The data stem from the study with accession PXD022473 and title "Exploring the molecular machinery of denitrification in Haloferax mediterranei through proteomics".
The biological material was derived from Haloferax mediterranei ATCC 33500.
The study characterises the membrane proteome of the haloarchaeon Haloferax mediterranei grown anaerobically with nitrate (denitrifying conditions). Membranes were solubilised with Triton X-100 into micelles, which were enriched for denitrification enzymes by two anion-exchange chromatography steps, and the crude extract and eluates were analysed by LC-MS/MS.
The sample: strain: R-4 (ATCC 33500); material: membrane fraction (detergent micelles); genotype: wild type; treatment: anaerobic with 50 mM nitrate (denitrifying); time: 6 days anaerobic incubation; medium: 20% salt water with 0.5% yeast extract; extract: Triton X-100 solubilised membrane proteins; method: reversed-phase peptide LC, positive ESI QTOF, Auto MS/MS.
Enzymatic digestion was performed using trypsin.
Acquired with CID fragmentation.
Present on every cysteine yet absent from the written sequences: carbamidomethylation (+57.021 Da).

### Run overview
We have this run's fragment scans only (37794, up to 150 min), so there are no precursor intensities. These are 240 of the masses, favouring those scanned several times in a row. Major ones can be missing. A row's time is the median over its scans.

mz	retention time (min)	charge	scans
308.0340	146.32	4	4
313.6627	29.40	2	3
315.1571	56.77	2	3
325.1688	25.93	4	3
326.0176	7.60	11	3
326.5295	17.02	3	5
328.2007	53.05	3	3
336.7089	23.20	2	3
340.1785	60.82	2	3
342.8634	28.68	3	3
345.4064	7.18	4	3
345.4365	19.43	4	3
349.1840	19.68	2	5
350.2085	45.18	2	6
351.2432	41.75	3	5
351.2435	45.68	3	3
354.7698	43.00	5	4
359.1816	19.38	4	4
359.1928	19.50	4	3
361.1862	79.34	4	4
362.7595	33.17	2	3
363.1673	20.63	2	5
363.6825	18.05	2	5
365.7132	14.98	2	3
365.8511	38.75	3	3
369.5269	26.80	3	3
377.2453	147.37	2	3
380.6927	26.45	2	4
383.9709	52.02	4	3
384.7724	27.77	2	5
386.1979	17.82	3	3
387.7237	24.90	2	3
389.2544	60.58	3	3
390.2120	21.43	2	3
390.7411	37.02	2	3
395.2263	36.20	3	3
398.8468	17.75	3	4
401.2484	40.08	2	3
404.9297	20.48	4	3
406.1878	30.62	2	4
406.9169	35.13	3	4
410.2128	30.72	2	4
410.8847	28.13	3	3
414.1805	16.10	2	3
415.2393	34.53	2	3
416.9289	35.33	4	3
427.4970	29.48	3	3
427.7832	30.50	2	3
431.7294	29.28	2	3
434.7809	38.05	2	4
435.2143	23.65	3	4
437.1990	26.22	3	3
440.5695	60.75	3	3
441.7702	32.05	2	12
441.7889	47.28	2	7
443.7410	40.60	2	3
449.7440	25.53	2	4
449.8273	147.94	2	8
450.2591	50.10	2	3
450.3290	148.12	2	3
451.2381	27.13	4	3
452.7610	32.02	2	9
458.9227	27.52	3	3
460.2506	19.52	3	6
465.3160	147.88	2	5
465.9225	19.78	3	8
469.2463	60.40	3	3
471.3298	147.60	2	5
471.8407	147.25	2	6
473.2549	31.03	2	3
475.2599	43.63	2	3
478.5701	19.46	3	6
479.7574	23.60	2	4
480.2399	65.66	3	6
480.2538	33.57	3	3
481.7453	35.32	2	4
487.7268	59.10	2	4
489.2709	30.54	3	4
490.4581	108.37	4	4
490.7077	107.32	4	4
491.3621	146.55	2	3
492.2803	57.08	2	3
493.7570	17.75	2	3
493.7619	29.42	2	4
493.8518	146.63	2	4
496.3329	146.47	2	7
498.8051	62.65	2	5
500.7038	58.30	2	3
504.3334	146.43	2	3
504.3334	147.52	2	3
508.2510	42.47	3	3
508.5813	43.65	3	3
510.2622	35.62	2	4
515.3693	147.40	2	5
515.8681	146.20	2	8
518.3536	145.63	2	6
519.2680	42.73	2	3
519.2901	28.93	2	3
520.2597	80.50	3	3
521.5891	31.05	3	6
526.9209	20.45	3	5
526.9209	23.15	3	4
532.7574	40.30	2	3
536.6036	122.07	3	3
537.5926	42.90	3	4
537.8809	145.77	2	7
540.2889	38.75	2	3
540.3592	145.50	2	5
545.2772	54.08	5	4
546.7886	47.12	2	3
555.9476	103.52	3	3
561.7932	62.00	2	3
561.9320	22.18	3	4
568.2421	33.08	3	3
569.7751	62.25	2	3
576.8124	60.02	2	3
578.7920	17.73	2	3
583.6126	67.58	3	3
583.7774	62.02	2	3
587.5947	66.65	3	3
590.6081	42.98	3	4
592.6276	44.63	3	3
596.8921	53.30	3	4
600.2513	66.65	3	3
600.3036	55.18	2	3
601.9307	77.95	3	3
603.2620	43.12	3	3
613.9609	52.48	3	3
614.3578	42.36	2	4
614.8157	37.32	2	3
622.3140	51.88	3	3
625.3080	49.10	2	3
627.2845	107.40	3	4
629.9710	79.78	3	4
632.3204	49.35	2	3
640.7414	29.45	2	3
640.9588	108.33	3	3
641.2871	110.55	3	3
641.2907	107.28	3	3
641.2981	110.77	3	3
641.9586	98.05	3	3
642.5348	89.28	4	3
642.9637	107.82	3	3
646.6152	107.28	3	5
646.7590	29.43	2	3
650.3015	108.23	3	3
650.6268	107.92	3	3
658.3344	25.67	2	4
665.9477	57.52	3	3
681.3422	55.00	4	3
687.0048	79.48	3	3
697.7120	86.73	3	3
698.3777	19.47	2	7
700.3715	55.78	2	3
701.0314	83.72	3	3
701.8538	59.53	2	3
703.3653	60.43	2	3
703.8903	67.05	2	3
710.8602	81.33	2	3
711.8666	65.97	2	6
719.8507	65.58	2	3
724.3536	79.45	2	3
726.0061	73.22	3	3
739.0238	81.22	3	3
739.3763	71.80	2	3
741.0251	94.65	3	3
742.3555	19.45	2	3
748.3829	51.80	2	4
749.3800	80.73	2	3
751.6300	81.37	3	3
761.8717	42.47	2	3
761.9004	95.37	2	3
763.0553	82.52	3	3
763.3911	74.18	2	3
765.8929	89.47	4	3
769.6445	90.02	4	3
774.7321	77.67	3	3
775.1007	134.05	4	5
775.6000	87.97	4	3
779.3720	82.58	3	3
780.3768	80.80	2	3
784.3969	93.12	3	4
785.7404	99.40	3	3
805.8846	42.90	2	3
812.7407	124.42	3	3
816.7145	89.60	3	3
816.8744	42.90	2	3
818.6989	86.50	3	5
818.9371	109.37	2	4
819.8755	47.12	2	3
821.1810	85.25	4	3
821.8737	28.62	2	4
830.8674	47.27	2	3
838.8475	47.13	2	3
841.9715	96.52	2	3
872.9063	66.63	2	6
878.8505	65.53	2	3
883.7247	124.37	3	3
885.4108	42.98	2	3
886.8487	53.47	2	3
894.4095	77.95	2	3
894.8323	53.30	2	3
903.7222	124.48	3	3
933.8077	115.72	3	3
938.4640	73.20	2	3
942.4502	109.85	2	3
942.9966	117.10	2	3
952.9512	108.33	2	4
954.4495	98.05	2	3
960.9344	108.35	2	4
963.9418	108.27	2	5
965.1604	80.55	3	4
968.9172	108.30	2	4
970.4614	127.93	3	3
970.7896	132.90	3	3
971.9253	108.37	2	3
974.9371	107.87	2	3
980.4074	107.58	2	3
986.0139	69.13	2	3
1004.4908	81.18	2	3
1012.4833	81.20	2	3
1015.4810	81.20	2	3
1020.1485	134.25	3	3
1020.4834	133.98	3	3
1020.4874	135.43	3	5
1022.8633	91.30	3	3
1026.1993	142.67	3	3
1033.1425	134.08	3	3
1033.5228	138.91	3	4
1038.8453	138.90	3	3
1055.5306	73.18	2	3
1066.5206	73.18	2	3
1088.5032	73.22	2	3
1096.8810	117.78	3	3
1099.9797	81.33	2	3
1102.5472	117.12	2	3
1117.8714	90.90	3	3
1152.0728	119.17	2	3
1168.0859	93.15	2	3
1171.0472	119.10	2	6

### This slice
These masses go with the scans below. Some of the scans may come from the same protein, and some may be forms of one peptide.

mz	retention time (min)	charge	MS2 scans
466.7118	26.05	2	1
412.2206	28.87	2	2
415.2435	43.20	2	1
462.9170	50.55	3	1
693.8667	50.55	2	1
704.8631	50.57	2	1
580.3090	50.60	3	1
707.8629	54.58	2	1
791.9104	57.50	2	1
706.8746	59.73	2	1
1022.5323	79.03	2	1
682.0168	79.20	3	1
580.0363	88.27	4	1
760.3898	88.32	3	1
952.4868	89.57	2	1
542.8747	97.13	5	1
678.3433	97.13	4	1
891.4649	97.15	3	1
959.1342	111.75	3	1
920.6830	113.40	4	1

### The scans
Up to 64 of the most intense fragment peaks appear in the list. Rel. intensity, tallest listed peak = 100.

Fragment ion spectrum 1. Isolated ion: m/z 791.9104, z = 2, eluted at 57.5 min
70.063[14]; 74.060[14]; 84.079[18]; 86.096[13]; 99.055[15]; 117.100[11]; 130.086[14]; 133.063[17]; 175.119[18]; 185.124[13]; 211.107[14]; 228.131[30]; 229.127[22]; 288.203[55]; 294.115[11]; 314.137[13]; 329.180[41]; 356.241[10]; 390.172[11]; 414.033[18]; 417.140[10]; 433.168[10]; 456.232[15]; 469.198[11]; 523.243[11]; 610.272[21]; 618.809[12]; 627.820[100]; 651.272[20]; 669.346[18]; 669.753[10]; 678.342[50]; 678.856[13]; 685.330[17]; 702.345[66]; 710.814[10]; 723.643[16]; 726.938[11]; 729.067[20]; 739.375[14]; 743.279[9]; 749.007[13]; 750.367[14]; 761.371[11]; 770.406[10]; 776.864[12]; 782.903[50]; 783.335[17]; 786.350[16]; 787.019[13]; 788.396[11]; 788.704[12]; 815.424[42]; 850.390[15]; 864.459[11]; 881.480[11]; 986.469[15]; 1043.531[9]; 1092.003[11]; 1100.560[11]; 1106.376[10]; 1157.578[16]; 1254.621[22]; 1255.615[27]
Sequence: LNTPGGEVLPSDDIR
ID confidence: 99%
Next best: none close
Interpreted peaks:
ion	m/z
y12^2	627.820
y6	702.345
y2	288.203
parent-H2O^2	782.903
y13^2	678.342
y7	815.424
b3	329.180
b2	228.131
y12+i	1255.615
y12	1254.621
y13-H2O^2	669.346
y1	175.119
y11	1157.578
imm(P)	70.063
b8-H2O	750.367
b2-NH3	211.107
imm(T)	74.060
imm(L/I)	86.096
y12-H2O^2	618.809
b6-NH3	523.243
b9-NH3	864.459
y10	1100.560
b9	881.480
y9	1043.531

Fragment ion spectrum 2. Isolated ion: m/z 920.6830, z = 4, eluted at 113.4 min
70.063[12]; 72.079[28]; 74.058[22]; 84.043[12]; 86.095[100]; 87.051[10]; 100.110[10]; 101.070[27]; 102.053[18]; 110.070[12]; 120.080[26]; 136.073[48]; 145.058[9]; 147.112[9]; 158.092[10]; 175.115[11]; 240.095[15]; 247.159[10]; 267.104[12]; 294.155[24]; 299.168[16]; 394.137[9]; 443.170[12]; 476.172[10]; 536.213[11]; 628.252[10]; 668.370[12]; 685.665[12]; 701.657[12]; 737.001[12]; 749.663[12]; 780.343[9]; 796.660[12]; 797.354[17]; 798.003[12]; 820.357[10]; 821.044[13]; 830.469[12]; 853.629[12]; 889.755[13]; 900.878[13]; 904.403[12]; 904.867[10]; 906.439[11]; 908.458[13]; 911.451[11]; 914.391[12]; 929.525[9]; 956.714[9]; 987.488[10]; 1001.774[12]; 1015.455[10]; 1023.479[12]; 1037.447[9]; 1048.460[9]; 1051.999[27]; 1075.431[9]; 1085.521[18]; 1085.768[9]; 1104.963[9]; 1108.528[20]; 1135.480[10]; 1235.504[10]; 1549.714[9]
Sequence: DAGNALKEPTDDEREYLQGLIDDYYDDFIER via the M+1 peak
ID confidence: 45%
Next best: none close
Interpreted peaks:
ion	m/z
imm(L/I)	86.095
imm(Y)	136.073
b19^2	1051.999
imm(Q)	101.070
imm(F)	120.080
b20^2	1108.528
b19^3	701.657
imm(P)	70.063
b18^2	1023.479
y1-NH3	158.092
y9	1235.504
y12-NH3^2	780.343

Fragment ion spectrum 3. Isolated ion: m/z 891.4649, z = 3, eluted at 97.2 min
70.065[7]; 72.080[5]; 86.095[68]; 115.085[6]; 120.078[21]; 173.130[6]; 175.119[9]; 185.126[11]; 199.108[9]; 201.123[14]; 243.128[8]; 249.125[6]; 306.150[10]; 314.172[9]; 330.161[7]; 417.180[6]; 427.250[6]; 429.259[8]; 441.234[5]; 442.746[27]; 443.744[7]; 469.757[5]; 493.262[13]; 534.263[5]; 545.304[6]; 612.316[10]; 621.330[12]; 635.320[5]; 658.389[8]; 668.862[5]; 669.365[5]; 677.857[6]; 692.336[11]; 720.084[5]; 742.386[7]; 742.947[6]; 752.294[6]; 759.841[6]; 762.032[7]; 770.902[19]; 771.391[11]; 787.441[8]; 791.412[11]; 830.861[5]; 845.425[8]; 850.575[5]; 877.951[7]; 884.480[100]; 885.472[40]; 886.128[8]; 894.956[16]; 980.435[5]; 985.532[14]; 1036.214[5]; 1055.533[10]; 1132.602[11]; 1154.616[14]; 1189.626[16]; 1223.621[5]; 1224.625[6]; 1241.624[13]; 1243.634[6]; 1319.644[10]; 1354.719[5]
Sequence: LAELLDRDEVSIEGFTPELGLAER
ID confidence: 99%
Next best: none close
Interpreted peaks:
ion	m/z
y8	884.480
imm(L/I)	86.095
parent-H2O^3	885.472
y8^2	442.746
imm(F)	120.078
b14^2	770.902
b16^2	894.956
y11	1189.626
b10	1154.616
y9	985.532
SI internal	201.123
y9^2	493.262
b11	1241.624
b11^2	621.330
b2	185.126
y10	1132.602
b9	1055.533
b11-H2O^2	612.316
b3	314.172
y1	175.119
TP internal	199.108
y7	787.441
y6	658.389
b13^2	742.386
imm(P)	70.065
b4	427.250
FT internal	249.125
SI-CO internal	173.130
b12^2	677.857
b11-NH3	1224.625
y5	545.304
b12	1354.719
b11-H2O	1223.621
imm(V)	72.080
b12-H2O^2+i	669.365
TPEL internal	441.234
b12-H2O^2	668.862

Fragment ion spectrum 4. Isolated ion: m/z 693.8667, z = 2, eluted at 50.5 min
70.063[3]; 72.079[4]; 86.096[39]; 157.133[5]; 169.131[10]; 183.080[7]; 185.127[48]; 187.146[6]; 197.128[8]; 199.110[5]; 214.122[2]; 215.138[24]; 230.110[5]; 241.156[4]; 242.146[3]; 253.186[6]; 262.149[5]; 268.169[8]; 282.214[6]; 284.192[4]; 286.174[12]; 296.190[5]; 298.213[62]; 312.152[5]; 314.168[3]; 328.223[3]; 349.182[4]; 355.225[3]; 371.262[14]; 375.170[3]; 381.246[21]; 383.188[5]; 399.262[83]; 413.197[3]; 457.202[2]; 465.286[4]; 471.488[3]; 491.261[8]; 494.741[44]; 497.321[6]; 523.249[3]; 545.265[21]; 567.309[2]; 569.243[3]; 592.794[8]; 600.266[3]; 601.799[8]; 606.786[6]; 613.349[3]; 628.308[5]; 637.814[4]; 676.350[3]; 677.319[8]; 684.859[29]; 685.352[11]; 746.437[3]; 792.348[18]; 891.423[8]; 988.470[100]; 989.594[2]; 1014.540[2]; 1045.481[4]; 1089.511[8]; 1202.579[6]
Sequence: LALTPVDADAASSR
ID confidence: 99%
Next best: none close
Interpreted peaks:
ion	m/z
y10	988.470
b4	399.262
b3	298.213
b2	185.127
y10^2	494.741
imm(L/I)	86.096
parent-H2O^2	684.859
LT internal	215.138
b4-H2O	381.246
y11^2	545.265
y8	792.348
ALT internal	286.174
parent-NH3^2	685.352
PV internal	197.128
y12-H2O^2	592.794
y5	491.261
y11	1089.511
y9	891.423
y7	677.319
y12^2	601.799
y12	1202.579
LT-CO internal	187.146
y2	262.149
TP internal	199.110
y13-H2O^2	628.308
a2	157.133
imm(V)	72.079
y3	349.182
imm(P)	70.063

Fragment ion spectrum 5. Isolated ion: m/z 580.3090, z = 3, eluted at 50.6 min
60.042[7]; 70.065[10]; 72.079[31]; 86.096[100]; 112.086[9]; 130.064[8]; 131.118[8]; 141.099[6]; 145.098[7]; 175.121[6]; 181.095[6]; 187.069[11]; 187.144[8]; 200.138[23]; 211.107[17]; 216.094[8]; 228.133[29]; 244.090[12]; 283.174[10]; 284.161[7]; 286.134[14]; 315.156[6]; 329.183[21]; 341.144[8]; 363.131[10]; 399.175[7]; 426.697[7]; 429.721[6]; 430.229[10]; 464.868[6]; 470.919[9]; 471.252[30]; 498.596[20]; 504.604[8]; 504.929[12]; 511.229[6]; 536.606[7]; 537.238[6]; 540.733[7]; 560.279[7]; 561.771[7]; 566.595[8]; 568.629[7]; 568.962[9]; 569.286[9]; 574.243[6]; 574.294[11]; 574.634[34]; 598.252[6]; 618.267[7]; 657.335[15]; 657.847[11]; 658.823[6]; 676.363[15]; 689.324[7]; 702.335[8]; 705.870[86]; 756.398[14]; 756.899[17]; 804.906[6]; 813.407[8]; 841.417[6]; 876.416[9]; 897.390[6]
Compared with scan 1, this peptide measures about 156.10 Da heavier. The peaks in common include that scan's b2, b3 and y1. Moved by the same mass, divided by the ion's charge: scan 1's y12^2 to 705.870 (y13^2 here), y13^2 to 756.398 (y14^2 here).
Sequence: LNTPGGEVLPSDDIRR
ID confidence: 90%
Next best: none close
Interpreted peaks:
ion	m/z
imm(L/I)	86.096
y13^2	705.870
parent-NH3^3	574.634
imm(V)	72.079
b2	228.133
a2	200.138
b3	329.183
b2-NH3	211.107
y14^2+i	756.899
y12^2	657.335
y14^2	756.398
GGE internal	244.090
GE internal	187.069
parent-H2O^3	574.294
imm(P)	70.065
imm(R-NH3)	112.086
y15^2	813.407
PGGE internal	341.144
y7^2	429.721
y15-NH3^2	804.906
y1	175.121
y7-NH3	841.417

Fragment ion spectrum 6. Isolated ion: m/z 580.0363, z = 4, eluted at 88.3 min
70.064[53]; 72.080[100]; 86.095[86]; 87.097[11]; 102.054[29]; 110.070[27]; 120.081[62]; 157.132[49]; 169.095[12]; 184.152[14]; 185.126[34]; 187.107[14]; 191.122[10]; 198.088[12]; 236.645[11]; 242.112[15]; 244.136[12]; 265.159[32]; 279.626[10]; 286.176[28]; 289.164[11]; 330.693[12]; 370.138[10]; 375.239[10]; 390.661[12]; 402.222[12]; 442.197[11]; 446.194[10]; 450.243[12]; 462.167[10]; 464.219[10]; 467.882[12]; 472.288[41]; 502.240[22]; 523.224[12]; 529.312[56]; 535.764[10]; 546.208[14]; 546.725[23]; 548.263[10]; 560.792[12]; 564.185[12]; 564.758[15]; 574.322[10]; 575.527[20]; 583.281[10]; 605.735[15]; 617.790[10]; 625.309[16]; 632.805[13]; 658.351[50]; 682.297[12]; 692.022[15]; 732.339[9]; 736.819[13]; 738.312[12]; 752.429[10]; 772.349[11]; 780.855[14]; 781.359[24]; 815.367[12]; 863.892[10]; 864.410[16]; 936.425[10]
Sequence: LATSAFPSYDVAEVAVEGPISR plus a calcium ion in place of two protons (+37.947 Da), site not determined
ID confidence: 40%
Next best: none close
Interpreted peaks:
ion	m/z
imm(V)	72.080
imm(L/I)	86.095
imm(F)	120.081
y5	529.312
imm(P)	70.064
y6	658.351
a2	157.132
y4	472.288
b2	185.126
y5^2	265.159
imm(E)	102.054
b3	286.176
parent-H2O^4	575.527
y12^2	632.805
y2-H2O	244.136
y15^2	815.367
y4^2	236.645
imm(L/I)+i	87.097
y11^2	583.281
y3	375.239
y16^2	863.892

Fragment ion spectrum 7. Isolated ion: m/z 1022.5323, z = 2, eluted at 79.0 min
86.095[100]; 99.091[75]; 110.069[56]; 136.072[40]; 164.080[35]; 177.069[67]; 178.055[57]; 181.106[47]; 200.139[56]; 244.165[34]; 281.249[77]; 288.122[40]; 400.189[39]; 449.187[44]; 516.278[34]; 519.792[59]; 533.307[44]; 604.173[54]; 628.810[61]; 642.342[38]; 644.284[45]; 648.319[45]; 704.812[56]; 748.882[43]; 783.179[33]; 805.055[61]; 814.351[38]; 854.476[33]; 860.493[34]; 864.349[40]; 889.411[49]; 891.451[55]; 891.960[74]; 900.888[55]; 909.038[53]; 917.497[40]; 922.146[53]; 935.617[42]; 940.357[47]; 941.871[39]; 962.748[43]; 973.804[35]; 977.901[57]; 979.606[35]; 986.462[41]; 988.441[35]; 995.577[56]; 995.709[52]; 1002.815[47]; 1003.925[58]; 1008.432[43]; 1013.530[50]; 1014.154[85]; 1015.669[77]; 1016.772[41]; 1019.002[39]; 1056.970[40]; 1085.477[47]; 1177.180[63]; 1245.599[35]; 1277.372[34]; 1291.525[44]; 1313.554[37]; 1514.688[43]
Sequence: VYLGDEAHELGLVDSLGTR
ID confidence: 90%
Next best: none close
Interpreted peaks:
ion	m/z
imm(L/I)	86.095
y17^2+i	891.960
imm(H)	110.069
y17^2	891.451
parent-H2O^2	1013.530
y6	648.319
y5	533.307
y14^2	748.882
y9	917.497
y8	860.493
y5-NH3	516.278

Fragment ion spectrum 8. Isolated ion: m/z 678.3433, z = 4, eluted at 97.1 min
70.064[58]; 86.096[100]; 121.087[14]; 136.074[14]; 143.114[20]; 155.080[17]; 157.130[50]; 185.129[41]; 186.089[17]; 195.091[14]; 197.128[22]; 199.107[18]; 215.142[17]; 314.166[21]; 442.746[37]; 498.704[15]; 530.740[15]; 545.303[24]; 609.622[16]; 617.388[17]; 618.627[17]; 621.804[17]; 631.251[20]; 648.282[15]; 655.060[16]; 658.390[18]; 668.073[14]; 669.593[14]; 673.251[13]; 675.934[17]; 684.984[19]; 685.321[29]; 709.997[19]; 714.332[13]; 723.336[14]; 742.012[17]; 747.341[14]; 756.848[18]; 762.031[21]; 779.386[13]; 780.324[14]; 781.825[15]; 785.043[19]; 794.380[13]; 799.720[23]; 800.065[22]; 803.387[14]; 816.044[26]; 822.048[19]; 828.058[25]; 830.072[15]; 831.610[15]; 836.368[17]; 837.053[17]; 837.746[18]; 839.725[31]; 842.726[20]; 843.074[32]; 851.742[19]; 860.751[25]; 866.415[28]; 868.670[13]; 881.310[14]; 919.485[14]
Sequence: LAELLDRDEVSIEGFTPELGLAER + a potassium ion in place of a proton (+37.956 Da) (site open)
ID confidence: 40%
Next best: none close
Interpreted peaks:
ion	m/z
imm(L/I)	86.096
imm(P)	70.064
b2	185.129
y8^2	442.746
y23^3	866.415
y5	545.303
y21^3	799.720
b3	314.166
y20^3	762.031
y22^3	842.726
y6	658.390

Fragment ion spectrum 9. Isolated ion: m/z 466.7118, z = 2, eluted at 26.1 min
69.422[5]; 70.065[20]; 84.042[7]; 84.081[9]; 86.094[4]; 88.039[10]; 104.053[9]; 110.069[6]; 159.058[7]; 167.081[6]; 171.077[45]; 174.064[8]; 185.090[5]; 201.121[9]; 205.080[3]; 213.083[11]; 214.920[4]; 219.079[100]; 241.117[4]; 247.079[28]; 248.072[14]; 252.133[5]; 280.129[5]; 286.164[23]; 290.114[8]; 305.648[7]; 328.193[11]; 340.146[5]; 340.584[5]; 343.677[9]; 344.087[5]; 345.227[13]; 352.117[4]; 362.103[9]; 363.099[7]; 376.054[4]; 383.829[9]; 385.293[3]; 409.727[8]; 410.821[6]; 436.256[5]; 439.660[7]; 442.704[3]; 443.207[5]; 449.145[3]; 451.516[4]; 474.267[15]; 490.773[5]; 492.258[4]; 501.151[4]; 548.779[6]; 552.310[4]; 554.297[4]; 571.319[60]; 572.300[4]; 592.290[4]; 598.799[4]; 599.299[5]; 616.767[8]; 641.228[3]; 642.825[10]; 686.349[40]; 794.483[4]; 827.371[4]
Sequence: DMDPEAVR
ID confidence: 98%
Next best: none close
Interpreted peaks:
ion	m/z
a2	219.079
y5	571.319
y6	686.349
b2	247.079
y5^2	286.164
imm(P)	70.065
y4	474.267
y3	345.227
y3-NH3	328.193
a1	88.039
b3	362.103
y6^2	343.677
imm(M)	104.053
b3-H2O	344.087
y5-NH3	554.297
b6-H2O	641.228

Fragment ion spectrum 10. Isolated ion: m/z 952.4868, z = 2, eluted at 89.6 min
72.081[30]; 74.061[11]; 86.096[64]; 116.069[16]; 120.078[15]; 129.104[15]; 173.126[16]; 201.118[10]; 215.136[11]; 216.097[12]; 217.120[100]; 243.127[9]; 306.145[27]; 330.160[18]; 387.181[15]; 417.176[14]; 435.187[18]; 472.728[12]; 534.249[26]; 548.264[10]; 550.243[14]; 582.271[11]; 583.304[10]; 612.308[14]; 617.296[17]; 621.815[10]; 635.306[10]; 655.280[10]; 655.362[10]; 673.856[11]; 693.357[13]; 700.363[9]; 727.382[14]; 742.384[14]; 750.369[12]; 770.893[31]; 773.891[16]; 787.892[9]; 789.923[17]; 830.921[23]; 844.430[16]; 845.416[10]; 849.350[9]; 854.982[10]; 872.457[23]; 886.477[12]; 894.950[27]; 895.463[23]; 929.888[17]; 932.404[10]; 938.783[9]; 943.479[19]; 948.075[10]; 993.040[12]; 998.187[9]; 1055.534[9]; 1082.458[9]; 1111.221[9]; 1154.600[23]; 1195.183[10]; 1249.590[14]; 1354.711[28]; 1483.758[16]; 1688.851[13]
Against scan 3, this peptide measures about 768.41 Da lighter. Recurring here: scan 3's b9, b10, b12, b13^2, b14^2 and b16^2. Shifted by that mass: scan 3's y8 to 116.069 (y1 here), y9 to 217.120 (y2 here).
Sequence: LAELLDRDEVSIEGFTP
ID confidence: 99%
Next best: none close
Interpreted peaks:
ion	m/z
y2	217.120
imm(L/I)	86.096
b14^2	770.893
imm(V)	72.081
b12	1354.711
GFT internal	306.145
b16^2	894.950
b10	1154.600
parent-H2O^2	943.479
EGFT internal	435.187
y1	116.069
b13	1483.758
b15^2	844.430
imm(F)	120.078
y5	550.243
b11-H2O^2	612.308
b13^2	742.384
y11	1249.590
y7	750.369
imm(T)	74.061
b6	655.362
b9	1055.534

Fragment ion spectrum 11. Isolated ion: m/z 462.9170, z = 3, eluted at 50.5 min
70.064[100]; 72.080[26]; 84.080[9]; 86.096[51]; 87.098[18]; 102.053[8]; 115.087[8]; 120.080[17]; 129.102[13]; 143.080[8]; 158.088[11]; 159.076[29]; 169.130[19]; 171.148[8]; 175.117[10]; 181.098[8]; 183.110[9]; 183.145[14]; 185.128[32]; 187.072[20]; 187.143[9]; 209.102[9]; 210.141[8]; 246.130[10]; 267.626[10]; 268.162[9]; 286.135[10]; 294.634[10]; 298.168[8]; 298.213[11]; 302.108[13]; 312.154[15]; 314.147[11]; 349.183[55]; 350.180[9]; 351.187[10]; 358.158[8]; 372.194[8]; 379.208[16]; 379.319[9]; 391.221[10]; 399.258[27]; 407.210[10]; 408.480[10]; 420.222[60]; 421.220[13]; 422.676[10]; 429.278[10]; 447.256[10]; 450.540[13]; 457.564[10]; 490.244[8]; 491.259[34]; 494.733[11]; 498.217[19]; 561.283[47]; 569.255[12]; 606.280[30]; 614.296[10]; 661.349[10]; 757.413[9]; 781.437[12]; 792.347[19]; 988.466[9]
The same neutral mass as scan 4, in a different charge state and at about the same time. The peaks in common include scan 4's b2, b3, b4, y3, y5, y8, y10 and y10^2.
Sequence: LALTPVDADAASSR
ID confidence: 99%
Next best: none close
Interpreted peaks:
ion	m/z
imm(P)	70.064
y4	420.222
y3	349.183
imm(L/I)	86.096
y5	491.259
b2	185.128
y6	606.280
AS internal	159.076
b4	399.258
imm(V)	72.080
DA internal	187.072
y8	792.347
PVDAD internal	498.217
PVD internal	312.154
b8	781.437
PVDADA internal	569.255
b3	298.213
y10^2	494.733
y5^2	246.130
y1	175.117
y10	988.466
AA-CO internal	115.087
AA internal	143.080

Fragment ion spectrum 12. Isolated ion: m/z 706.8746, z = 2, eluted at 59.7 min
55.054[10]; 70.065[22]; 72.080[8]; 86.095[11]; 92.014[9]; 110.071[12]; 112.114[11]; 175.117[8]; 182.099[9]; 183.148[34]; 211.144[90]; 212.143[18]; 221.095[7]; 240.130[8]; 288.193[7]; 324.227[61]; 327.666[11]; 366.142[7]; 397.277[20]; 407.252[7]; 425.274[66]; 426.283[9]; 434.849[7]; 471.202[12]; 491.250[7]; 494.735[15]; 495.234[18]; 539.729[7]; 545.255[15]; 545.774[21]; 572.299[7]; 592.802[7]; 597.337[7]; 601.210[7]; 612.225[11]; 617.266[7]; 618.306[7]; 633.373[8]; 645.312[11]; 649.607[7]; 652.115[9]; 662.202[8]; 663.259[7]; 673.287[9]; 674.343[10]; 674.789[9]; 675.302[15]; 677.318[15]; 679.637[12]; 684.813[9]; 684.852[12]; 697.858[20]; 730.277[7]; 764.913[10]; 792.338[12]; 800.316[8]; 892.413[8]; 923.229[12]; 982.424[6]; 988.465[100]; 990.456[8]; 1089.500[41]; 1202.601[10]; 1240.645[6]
Against scan 11, this peptide measures about 26.01 Da heavier. The peaks in common include that scan's y1, y5, y8, y10 and y10^2. Shifted by that mass: scan 11's b3 to 324.227, b4 to 425.274.
Sequence: [+26.0157]-LALTPVDADAASSR
ID confidence: 90%
Next best: none close
Interpreted peaks:
ion	m/z
y10	988.465
b2	211.144
b4	425.274
b3	324.227
y11	1089.500
a2	183.148
imm(P)	70.065
parent-H2O^2	697.858
a4	397.277
y10^2+i	495.234
y11^2	545.255
y10^2	494.735
y7	677.318
y8	792.338
imm(L/I)	86.095
a1	112.114
y12	1202.601
y1	175.117
imm(V)	72.080
y12-H2O^2	592.802
y5	491.250

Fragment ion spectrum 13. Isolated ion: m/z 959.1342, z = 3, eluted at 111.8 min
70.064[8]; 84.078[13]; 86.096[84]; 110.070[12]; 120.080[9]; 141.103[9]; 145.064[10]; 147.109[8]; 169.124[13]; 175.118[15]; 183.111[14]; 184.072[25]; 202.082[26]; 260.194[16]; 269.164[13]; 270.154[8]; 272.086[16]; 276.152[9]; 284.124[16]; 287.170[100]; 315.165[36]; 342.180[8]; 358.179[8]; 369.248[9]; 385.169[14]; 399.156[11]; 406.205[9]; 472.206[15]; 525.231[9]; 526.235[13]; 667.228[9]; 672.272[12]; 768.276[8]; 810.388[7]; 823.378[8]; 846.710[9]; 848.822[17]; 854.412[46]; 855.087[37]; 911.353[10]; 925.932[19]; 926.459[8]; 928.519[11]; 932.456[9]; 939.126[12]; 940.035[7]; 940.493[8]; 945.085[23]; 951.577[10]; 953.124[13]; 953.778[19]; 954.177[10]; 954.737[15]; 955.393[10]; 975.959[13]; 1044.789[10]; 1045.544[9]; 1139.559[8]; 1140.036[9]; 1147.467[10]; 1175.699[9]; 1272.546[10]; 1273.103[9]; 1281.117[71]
Sequence: none found

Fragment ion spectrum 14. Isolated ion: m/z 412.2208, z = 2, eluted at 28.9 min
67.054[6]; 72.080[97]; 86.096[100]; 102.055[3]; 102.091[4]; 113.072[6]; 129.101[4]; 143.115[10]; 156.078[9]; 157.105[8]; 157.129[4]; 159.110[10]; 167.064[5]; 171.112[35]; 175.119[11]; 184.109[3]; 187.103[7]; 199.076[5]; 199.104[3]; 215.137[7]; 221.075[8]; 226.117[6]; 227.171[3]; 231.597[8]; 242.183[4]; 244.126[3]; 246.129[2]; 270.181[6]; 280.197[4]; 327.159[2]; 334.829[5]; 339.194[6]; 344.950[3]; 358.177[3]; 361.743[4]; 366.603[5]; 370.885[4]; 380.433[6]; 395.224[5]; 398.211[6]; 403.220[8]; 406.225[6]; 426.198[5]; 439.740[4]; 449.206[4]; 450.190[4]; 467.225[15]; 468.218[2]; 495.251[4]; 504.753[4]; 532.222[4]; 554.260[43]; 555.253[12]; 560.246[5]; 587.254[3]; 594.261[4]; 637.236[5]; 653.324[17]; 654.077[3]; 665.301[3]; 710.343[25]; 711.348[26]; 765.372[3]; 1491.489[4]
Sequence: LGVSYER
ID confidence: 99%
Next best: none close
Interpreted peaks:
ion	m/z
imm(L/I)	86.096
imm(V)	72.080
y4	554.260
b2	171.112
y6	710.343
y5	653.324
y3	467.225
y1	175.119
b3	270.181
a3	242.183
imm(E)	102.055

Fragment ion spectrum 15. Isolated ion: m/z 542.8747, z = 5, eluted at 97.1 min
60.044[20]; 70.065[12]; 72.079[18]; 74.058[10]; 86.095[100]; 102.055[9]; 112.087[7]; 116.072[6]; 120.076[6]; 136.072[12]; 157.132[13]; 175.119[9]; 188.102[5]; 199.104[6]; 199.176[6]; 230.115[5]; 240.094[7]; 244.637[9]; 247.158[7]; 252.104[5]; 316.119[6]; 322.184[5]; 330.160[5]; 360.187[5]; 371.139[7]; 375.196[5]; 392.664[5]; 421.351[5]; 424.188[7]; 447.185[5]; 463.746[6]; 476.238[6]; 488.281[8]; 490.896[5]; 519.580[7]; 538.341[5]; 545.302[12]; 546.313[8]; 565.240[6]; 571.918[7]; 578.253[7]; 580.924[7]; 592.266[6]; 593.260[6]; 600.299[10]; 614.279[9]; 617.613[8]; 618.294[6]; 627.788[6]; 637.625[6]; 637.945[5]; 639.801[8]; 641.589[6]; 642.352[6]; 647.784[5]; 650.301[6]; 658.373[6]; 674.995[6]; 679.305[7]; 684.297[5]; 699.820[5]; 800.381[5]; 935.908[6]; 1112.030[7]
Sequence: LAELLDRDEVSIEGFTPELGLAER, carrying a calcium ion in place of two protons (+37.947 Da) at an undetermined site
ID confidence: 25%
Next best: none close
Interpreted peaks:
ion	m/z
imm(L/I)	86.095
imm(S)	60.044
imm(V)	72.079
a2	157.132
imm(P)	70.065
y5	545.302
y11^2	614.279
y1	175.119
imm(E)	102.055
y4	488.281
imm(R-NH3)	112.087
b20^2	1112.030
b8^2	463.746
y6	658.373
y3	375.196
y3^2	188.102

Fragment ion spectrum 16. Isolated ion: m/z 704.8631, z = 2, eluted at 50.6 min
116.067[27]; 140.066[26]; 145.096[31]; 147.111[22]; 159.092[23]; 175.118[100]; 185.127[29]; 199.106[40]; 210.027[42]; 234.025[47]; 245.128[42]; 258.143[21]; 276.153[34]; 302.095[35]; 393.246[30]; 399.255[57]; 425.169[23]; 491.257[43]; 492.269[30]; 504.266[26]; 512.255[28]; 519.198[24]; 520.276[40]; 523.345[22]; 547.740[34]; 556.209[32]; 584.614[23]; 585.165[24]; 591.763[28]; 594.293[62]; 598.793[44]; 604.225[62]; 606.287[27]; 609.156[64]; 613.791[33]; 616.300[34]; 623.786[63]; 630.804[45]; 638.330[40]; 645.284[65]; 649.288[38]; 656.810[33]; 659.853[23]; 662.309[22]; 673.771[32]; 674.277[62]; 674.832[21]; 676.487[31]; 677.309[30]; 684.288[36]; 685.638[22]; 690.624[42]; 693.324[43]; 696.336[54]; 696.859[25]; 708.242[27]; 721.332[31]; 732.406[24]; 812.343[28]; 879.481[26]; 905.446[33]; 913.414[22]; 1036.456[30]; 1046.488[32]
Compared with scan 11, the neutral mass is about 21.98 Da heavier. Recurring here: that scan's b2, b4, y1, y5 and y6.
Sequence: LALTPVDADAASSR plus a sodium ion in place of a proton (+21.982 Da), site not determined
ID confidence: 90%
Next best: none close
Interpreted peaks:
ion	m/z
y1	175.118
b4	399.255
parent-NH3^2	696.336
y5	491.257
y2-NH3	245.128
y11-NH3^2	547.740
y7	677.309
b2	185.127
y6	606.287
y9	913.414

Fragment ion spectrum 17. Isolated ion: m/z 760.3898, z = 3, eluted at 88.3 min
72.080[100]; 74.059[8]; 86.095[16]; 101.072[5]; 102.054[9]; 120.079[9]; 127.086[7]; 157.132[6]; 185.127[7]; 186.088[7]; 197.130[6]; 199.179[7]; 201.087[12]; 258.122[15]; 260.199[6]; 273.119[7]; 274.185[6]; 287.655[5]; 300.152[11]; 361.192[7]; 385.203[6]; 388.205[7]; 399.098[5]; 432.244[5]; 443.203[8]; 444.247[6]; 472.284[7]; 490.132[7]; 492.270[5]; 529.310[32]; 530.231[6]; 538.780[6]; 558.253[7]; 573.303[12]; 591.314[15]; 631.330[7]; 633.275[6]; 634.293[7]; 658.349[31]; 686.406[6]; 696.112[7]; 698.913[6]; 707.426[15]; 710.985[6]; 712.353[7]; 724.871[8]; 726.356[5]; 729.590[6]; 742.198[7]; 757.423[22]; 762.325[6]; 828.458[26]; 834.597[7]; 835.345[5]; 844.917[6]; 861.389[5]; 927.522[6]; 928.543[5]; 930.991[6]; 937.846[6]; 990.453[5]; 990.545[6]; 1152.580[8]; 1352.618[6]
Sequence: LATSAFPSYDVAEVAVEGPISR
ID confidence: 90%
Next best: none close
Interpreted peaks:
ion	m/z
imm(V)	72.080
y5	529.310
y6	658.349
y8	828.458
y7	757.423
imm(L/I)	86.095
b6	591.314
b6-H2O	573.303
AE internal	201.087
VAE internal	300.152
imm(E)	102.054
imm(F)	120.079
imm(T)	74.059
b11	1152.580
y4	472.284
b2	185.127
y9	927.522
y16^2	844.917
a2	157.132
b13	1352.618
b5	444.247

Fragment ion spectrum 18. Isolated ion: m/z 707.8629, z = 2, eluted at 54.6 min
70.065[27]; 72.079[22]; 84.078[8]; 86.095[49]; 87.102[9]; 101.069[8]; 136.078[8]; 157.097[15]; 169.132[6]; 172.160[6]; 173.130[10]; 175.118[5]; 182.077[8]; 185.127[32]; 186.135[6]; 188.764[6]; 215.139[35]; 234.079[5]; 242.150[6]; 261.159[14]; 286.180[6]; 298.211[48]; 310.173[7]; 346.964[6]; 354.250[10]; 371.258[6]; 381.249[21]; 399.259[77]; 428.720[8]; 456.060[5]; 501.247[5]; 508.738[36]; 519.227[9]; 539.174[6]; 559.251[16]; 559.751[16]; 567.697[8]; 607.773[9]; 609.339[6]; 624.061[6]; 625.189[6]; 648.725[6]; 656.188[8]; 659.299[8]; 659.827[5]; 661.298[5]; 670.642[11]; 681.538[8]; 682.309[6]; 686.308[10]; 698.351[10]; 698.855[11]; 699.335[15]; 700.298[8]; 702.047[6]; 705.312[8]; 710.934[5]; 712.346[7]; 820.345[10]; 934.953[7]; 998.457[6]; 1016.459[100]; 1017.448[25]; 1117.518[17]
Sequence: LALTPVDADAAS[+27.9949]SR
ID confidence: 20%
Next best: LALTPVDADAASS[+27.9949]R 20%
Interpreted peaks (best match):
ion	m/z
y10	1016.459
b4	399.259
imm(L/I)	86.095
b3	298.211
y10^2	508.738
LT internal	215.139
b2	185.127
imm(P)	70.065
imm(V)	72.079
b4-H2O	381.249
y11	1117.518
y11^2+i	559.751
y11^2	559.251
parent-H2O^2	698.855
y8	820.345
y7	705.312
y10-H2O	998.457
y5-H2O	501.247
y1	175.118

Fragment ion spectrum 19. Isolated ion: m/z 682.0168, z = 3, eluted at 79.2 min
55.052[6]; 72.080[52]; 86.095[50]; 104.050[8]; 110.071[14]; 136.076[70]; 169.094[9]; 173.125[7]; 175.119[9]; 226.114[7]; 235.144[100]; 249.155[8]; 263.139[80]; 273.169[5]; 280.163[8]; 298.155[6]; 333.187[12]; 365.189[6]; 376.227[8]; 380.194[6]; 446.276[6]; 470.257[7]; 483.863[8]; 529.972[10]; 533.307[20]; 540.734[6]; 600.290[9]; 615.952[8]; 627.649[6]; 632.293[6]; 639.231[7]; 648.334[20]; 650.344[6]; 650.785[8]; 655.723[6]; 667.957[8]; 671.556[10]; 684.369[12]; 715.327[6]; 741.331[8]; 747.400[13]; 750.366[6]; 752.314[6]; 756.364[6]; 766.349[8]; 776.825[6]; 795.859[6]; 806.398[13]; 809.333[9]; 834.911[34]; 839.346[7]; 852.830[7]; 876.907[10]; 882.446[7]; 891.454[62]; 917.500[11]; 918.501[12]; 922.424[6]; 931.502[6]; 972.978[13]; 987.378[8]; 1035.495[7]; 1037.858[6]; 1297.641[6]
Same neutral mass as scan 7, in a different charge state and at about the same time. Shared peaks include that scan's y5, y6, y9 and y17^2.
Sequence: VYLGDEAHELGLVDSLGTR
ID confidence: 99%
Next best: none close
Interpreted peaks:
ion	m/z
a2	235.144
b2	263.139
imm(Y)	136.076
y17^2	891.454
imm(V)	72.080
imm(L/I)	86.095
y16^2	834.911
y5	533.307
y6	648.334
imm(H)	110.071
y18^2	972.978
y7	747.400
y15^2	806.398
y13^2	684.369
y3	333.187
y9	917.500
y1	175.119
b3	376.227
y17-H2O^2	882.446
HEL internal	380.194
b14^2	756.364
y4	446.276
b12	1297.641

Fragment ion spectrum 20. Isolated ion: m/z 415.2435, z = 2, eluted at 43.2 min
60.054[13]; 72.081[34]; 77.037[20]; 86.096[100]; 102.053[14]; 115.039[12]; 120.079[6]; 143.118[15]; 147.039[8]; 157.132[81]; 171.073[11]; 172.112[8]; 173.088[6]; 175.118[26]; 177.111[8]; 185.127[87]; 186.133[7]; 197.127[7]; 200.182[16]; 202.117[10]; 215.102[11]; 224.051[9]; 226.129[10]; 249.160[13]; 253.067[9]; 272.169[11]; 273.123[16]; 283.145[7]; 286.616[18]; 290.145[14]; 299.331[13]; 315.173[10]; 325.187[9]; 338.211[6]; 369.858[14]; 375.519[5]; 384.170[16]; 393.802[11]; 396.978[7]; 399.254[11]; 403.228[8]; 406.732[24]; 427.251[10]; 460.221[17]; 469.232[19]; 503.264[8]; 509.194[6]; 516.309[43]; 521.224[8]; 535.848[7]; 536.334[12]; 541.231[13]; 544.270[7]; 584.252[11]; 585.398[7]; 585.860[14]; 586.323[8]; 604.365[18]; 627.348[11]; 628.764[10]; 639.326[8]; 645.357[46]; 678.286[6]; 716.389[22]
Against scan 3, this peptide measures about 1842.90 Da lighter. The peaks in common include scan 3's b2, b4 and y1.
Sequence: LAELLDR
ID confidence: 99%
Next best: none close
Interpreted peaks:
ion	m/z
imm(L/I)	86.096
b2	185.127
a2	157.132
y5	645.357
y4	516.309
y1	175.118
parent-NH3^2	406.732
y6	716.389
y2-NH3	273.123
y2	290.145
y5-H2O	627.348
b4	427.251
y3	403.228

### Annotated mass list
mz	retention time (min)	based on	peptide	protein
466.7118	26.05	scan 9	DMDPEAVR	sppA
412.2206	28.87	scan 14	LGVSYER	sppA
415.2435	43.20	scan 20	LAELLDR	sppA
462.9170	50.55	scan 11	LALTPVDADAASSR	rps4E
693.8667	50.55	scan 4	LALTPVDADAASSR	rps4E
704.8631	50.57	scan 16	LALTPVDADAASSR with a sodium ion in place of a proton (+21.982 Da); the site is not settled	rps4E
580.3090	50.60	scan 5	LNTPGGEVLPSDDIRR	sppA
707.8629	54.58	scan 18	LALTPVDADAAS[+27.9949]SR (only a guess)	rps4E, if the peptide is right
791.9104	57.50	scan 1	LNTPGGEVLPSDDIR	sppA
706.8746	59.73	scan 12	[+26.0157]-LALTPVDADAASSR	rps4E
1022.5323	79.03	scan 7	VYLGDEAHELGLVDSLGTR	sppA
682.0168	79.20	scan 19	VYLGDEAHELGLVDSLGTR	sppA
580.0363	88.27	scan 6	LATSAFPSYDVAEVAVEGPISR plus a calcium ion in place of two protons (+37.947 Da), site not determined (only a guess)	sppA, if the peptide is right
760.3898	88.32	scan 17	LATSAFPSYDVAEVAVEGPISR	sppA
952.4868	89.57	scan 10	LAELLDRDEVSIEGFTP	sppA
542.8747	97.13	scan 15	LAELLDRDEVSIEGFTPELGLAER with a calcium ion in place of two protons (+37.947 Da); the site is not settled (only a guess)	sppA, if the peptide is right
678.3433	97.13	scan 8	LAELLDRDEVSIEGFTPELGLAER and a potassium ion in place of a proton (+37.956 Da), position not fixed by the fragments (only a guess)	sppA, if the peptide is right
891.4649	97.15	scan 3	LAELLDRDEVSIEGFTPELGLAER	sppA
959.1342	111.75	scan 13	unassigned	-
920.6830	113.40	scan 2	DAGNALKEPTDDEREYLQGLIDDYYDDFIER via the M+1 peak (only a guess)	sppA, if the peptide is right

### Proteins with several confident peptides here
- Scans 1, 3, 5, 7, 9, 10, 14, 17, 19 and 20: 9 peptides of Signal peptide peptidase SppA (sppA, I3R2W6). These scans cover residues 59-80, 119-134, 192-198, 242-249, 255-273 and 280-303 of its 333 residues. Scans 2, 6, 8 and 15 may belong here too.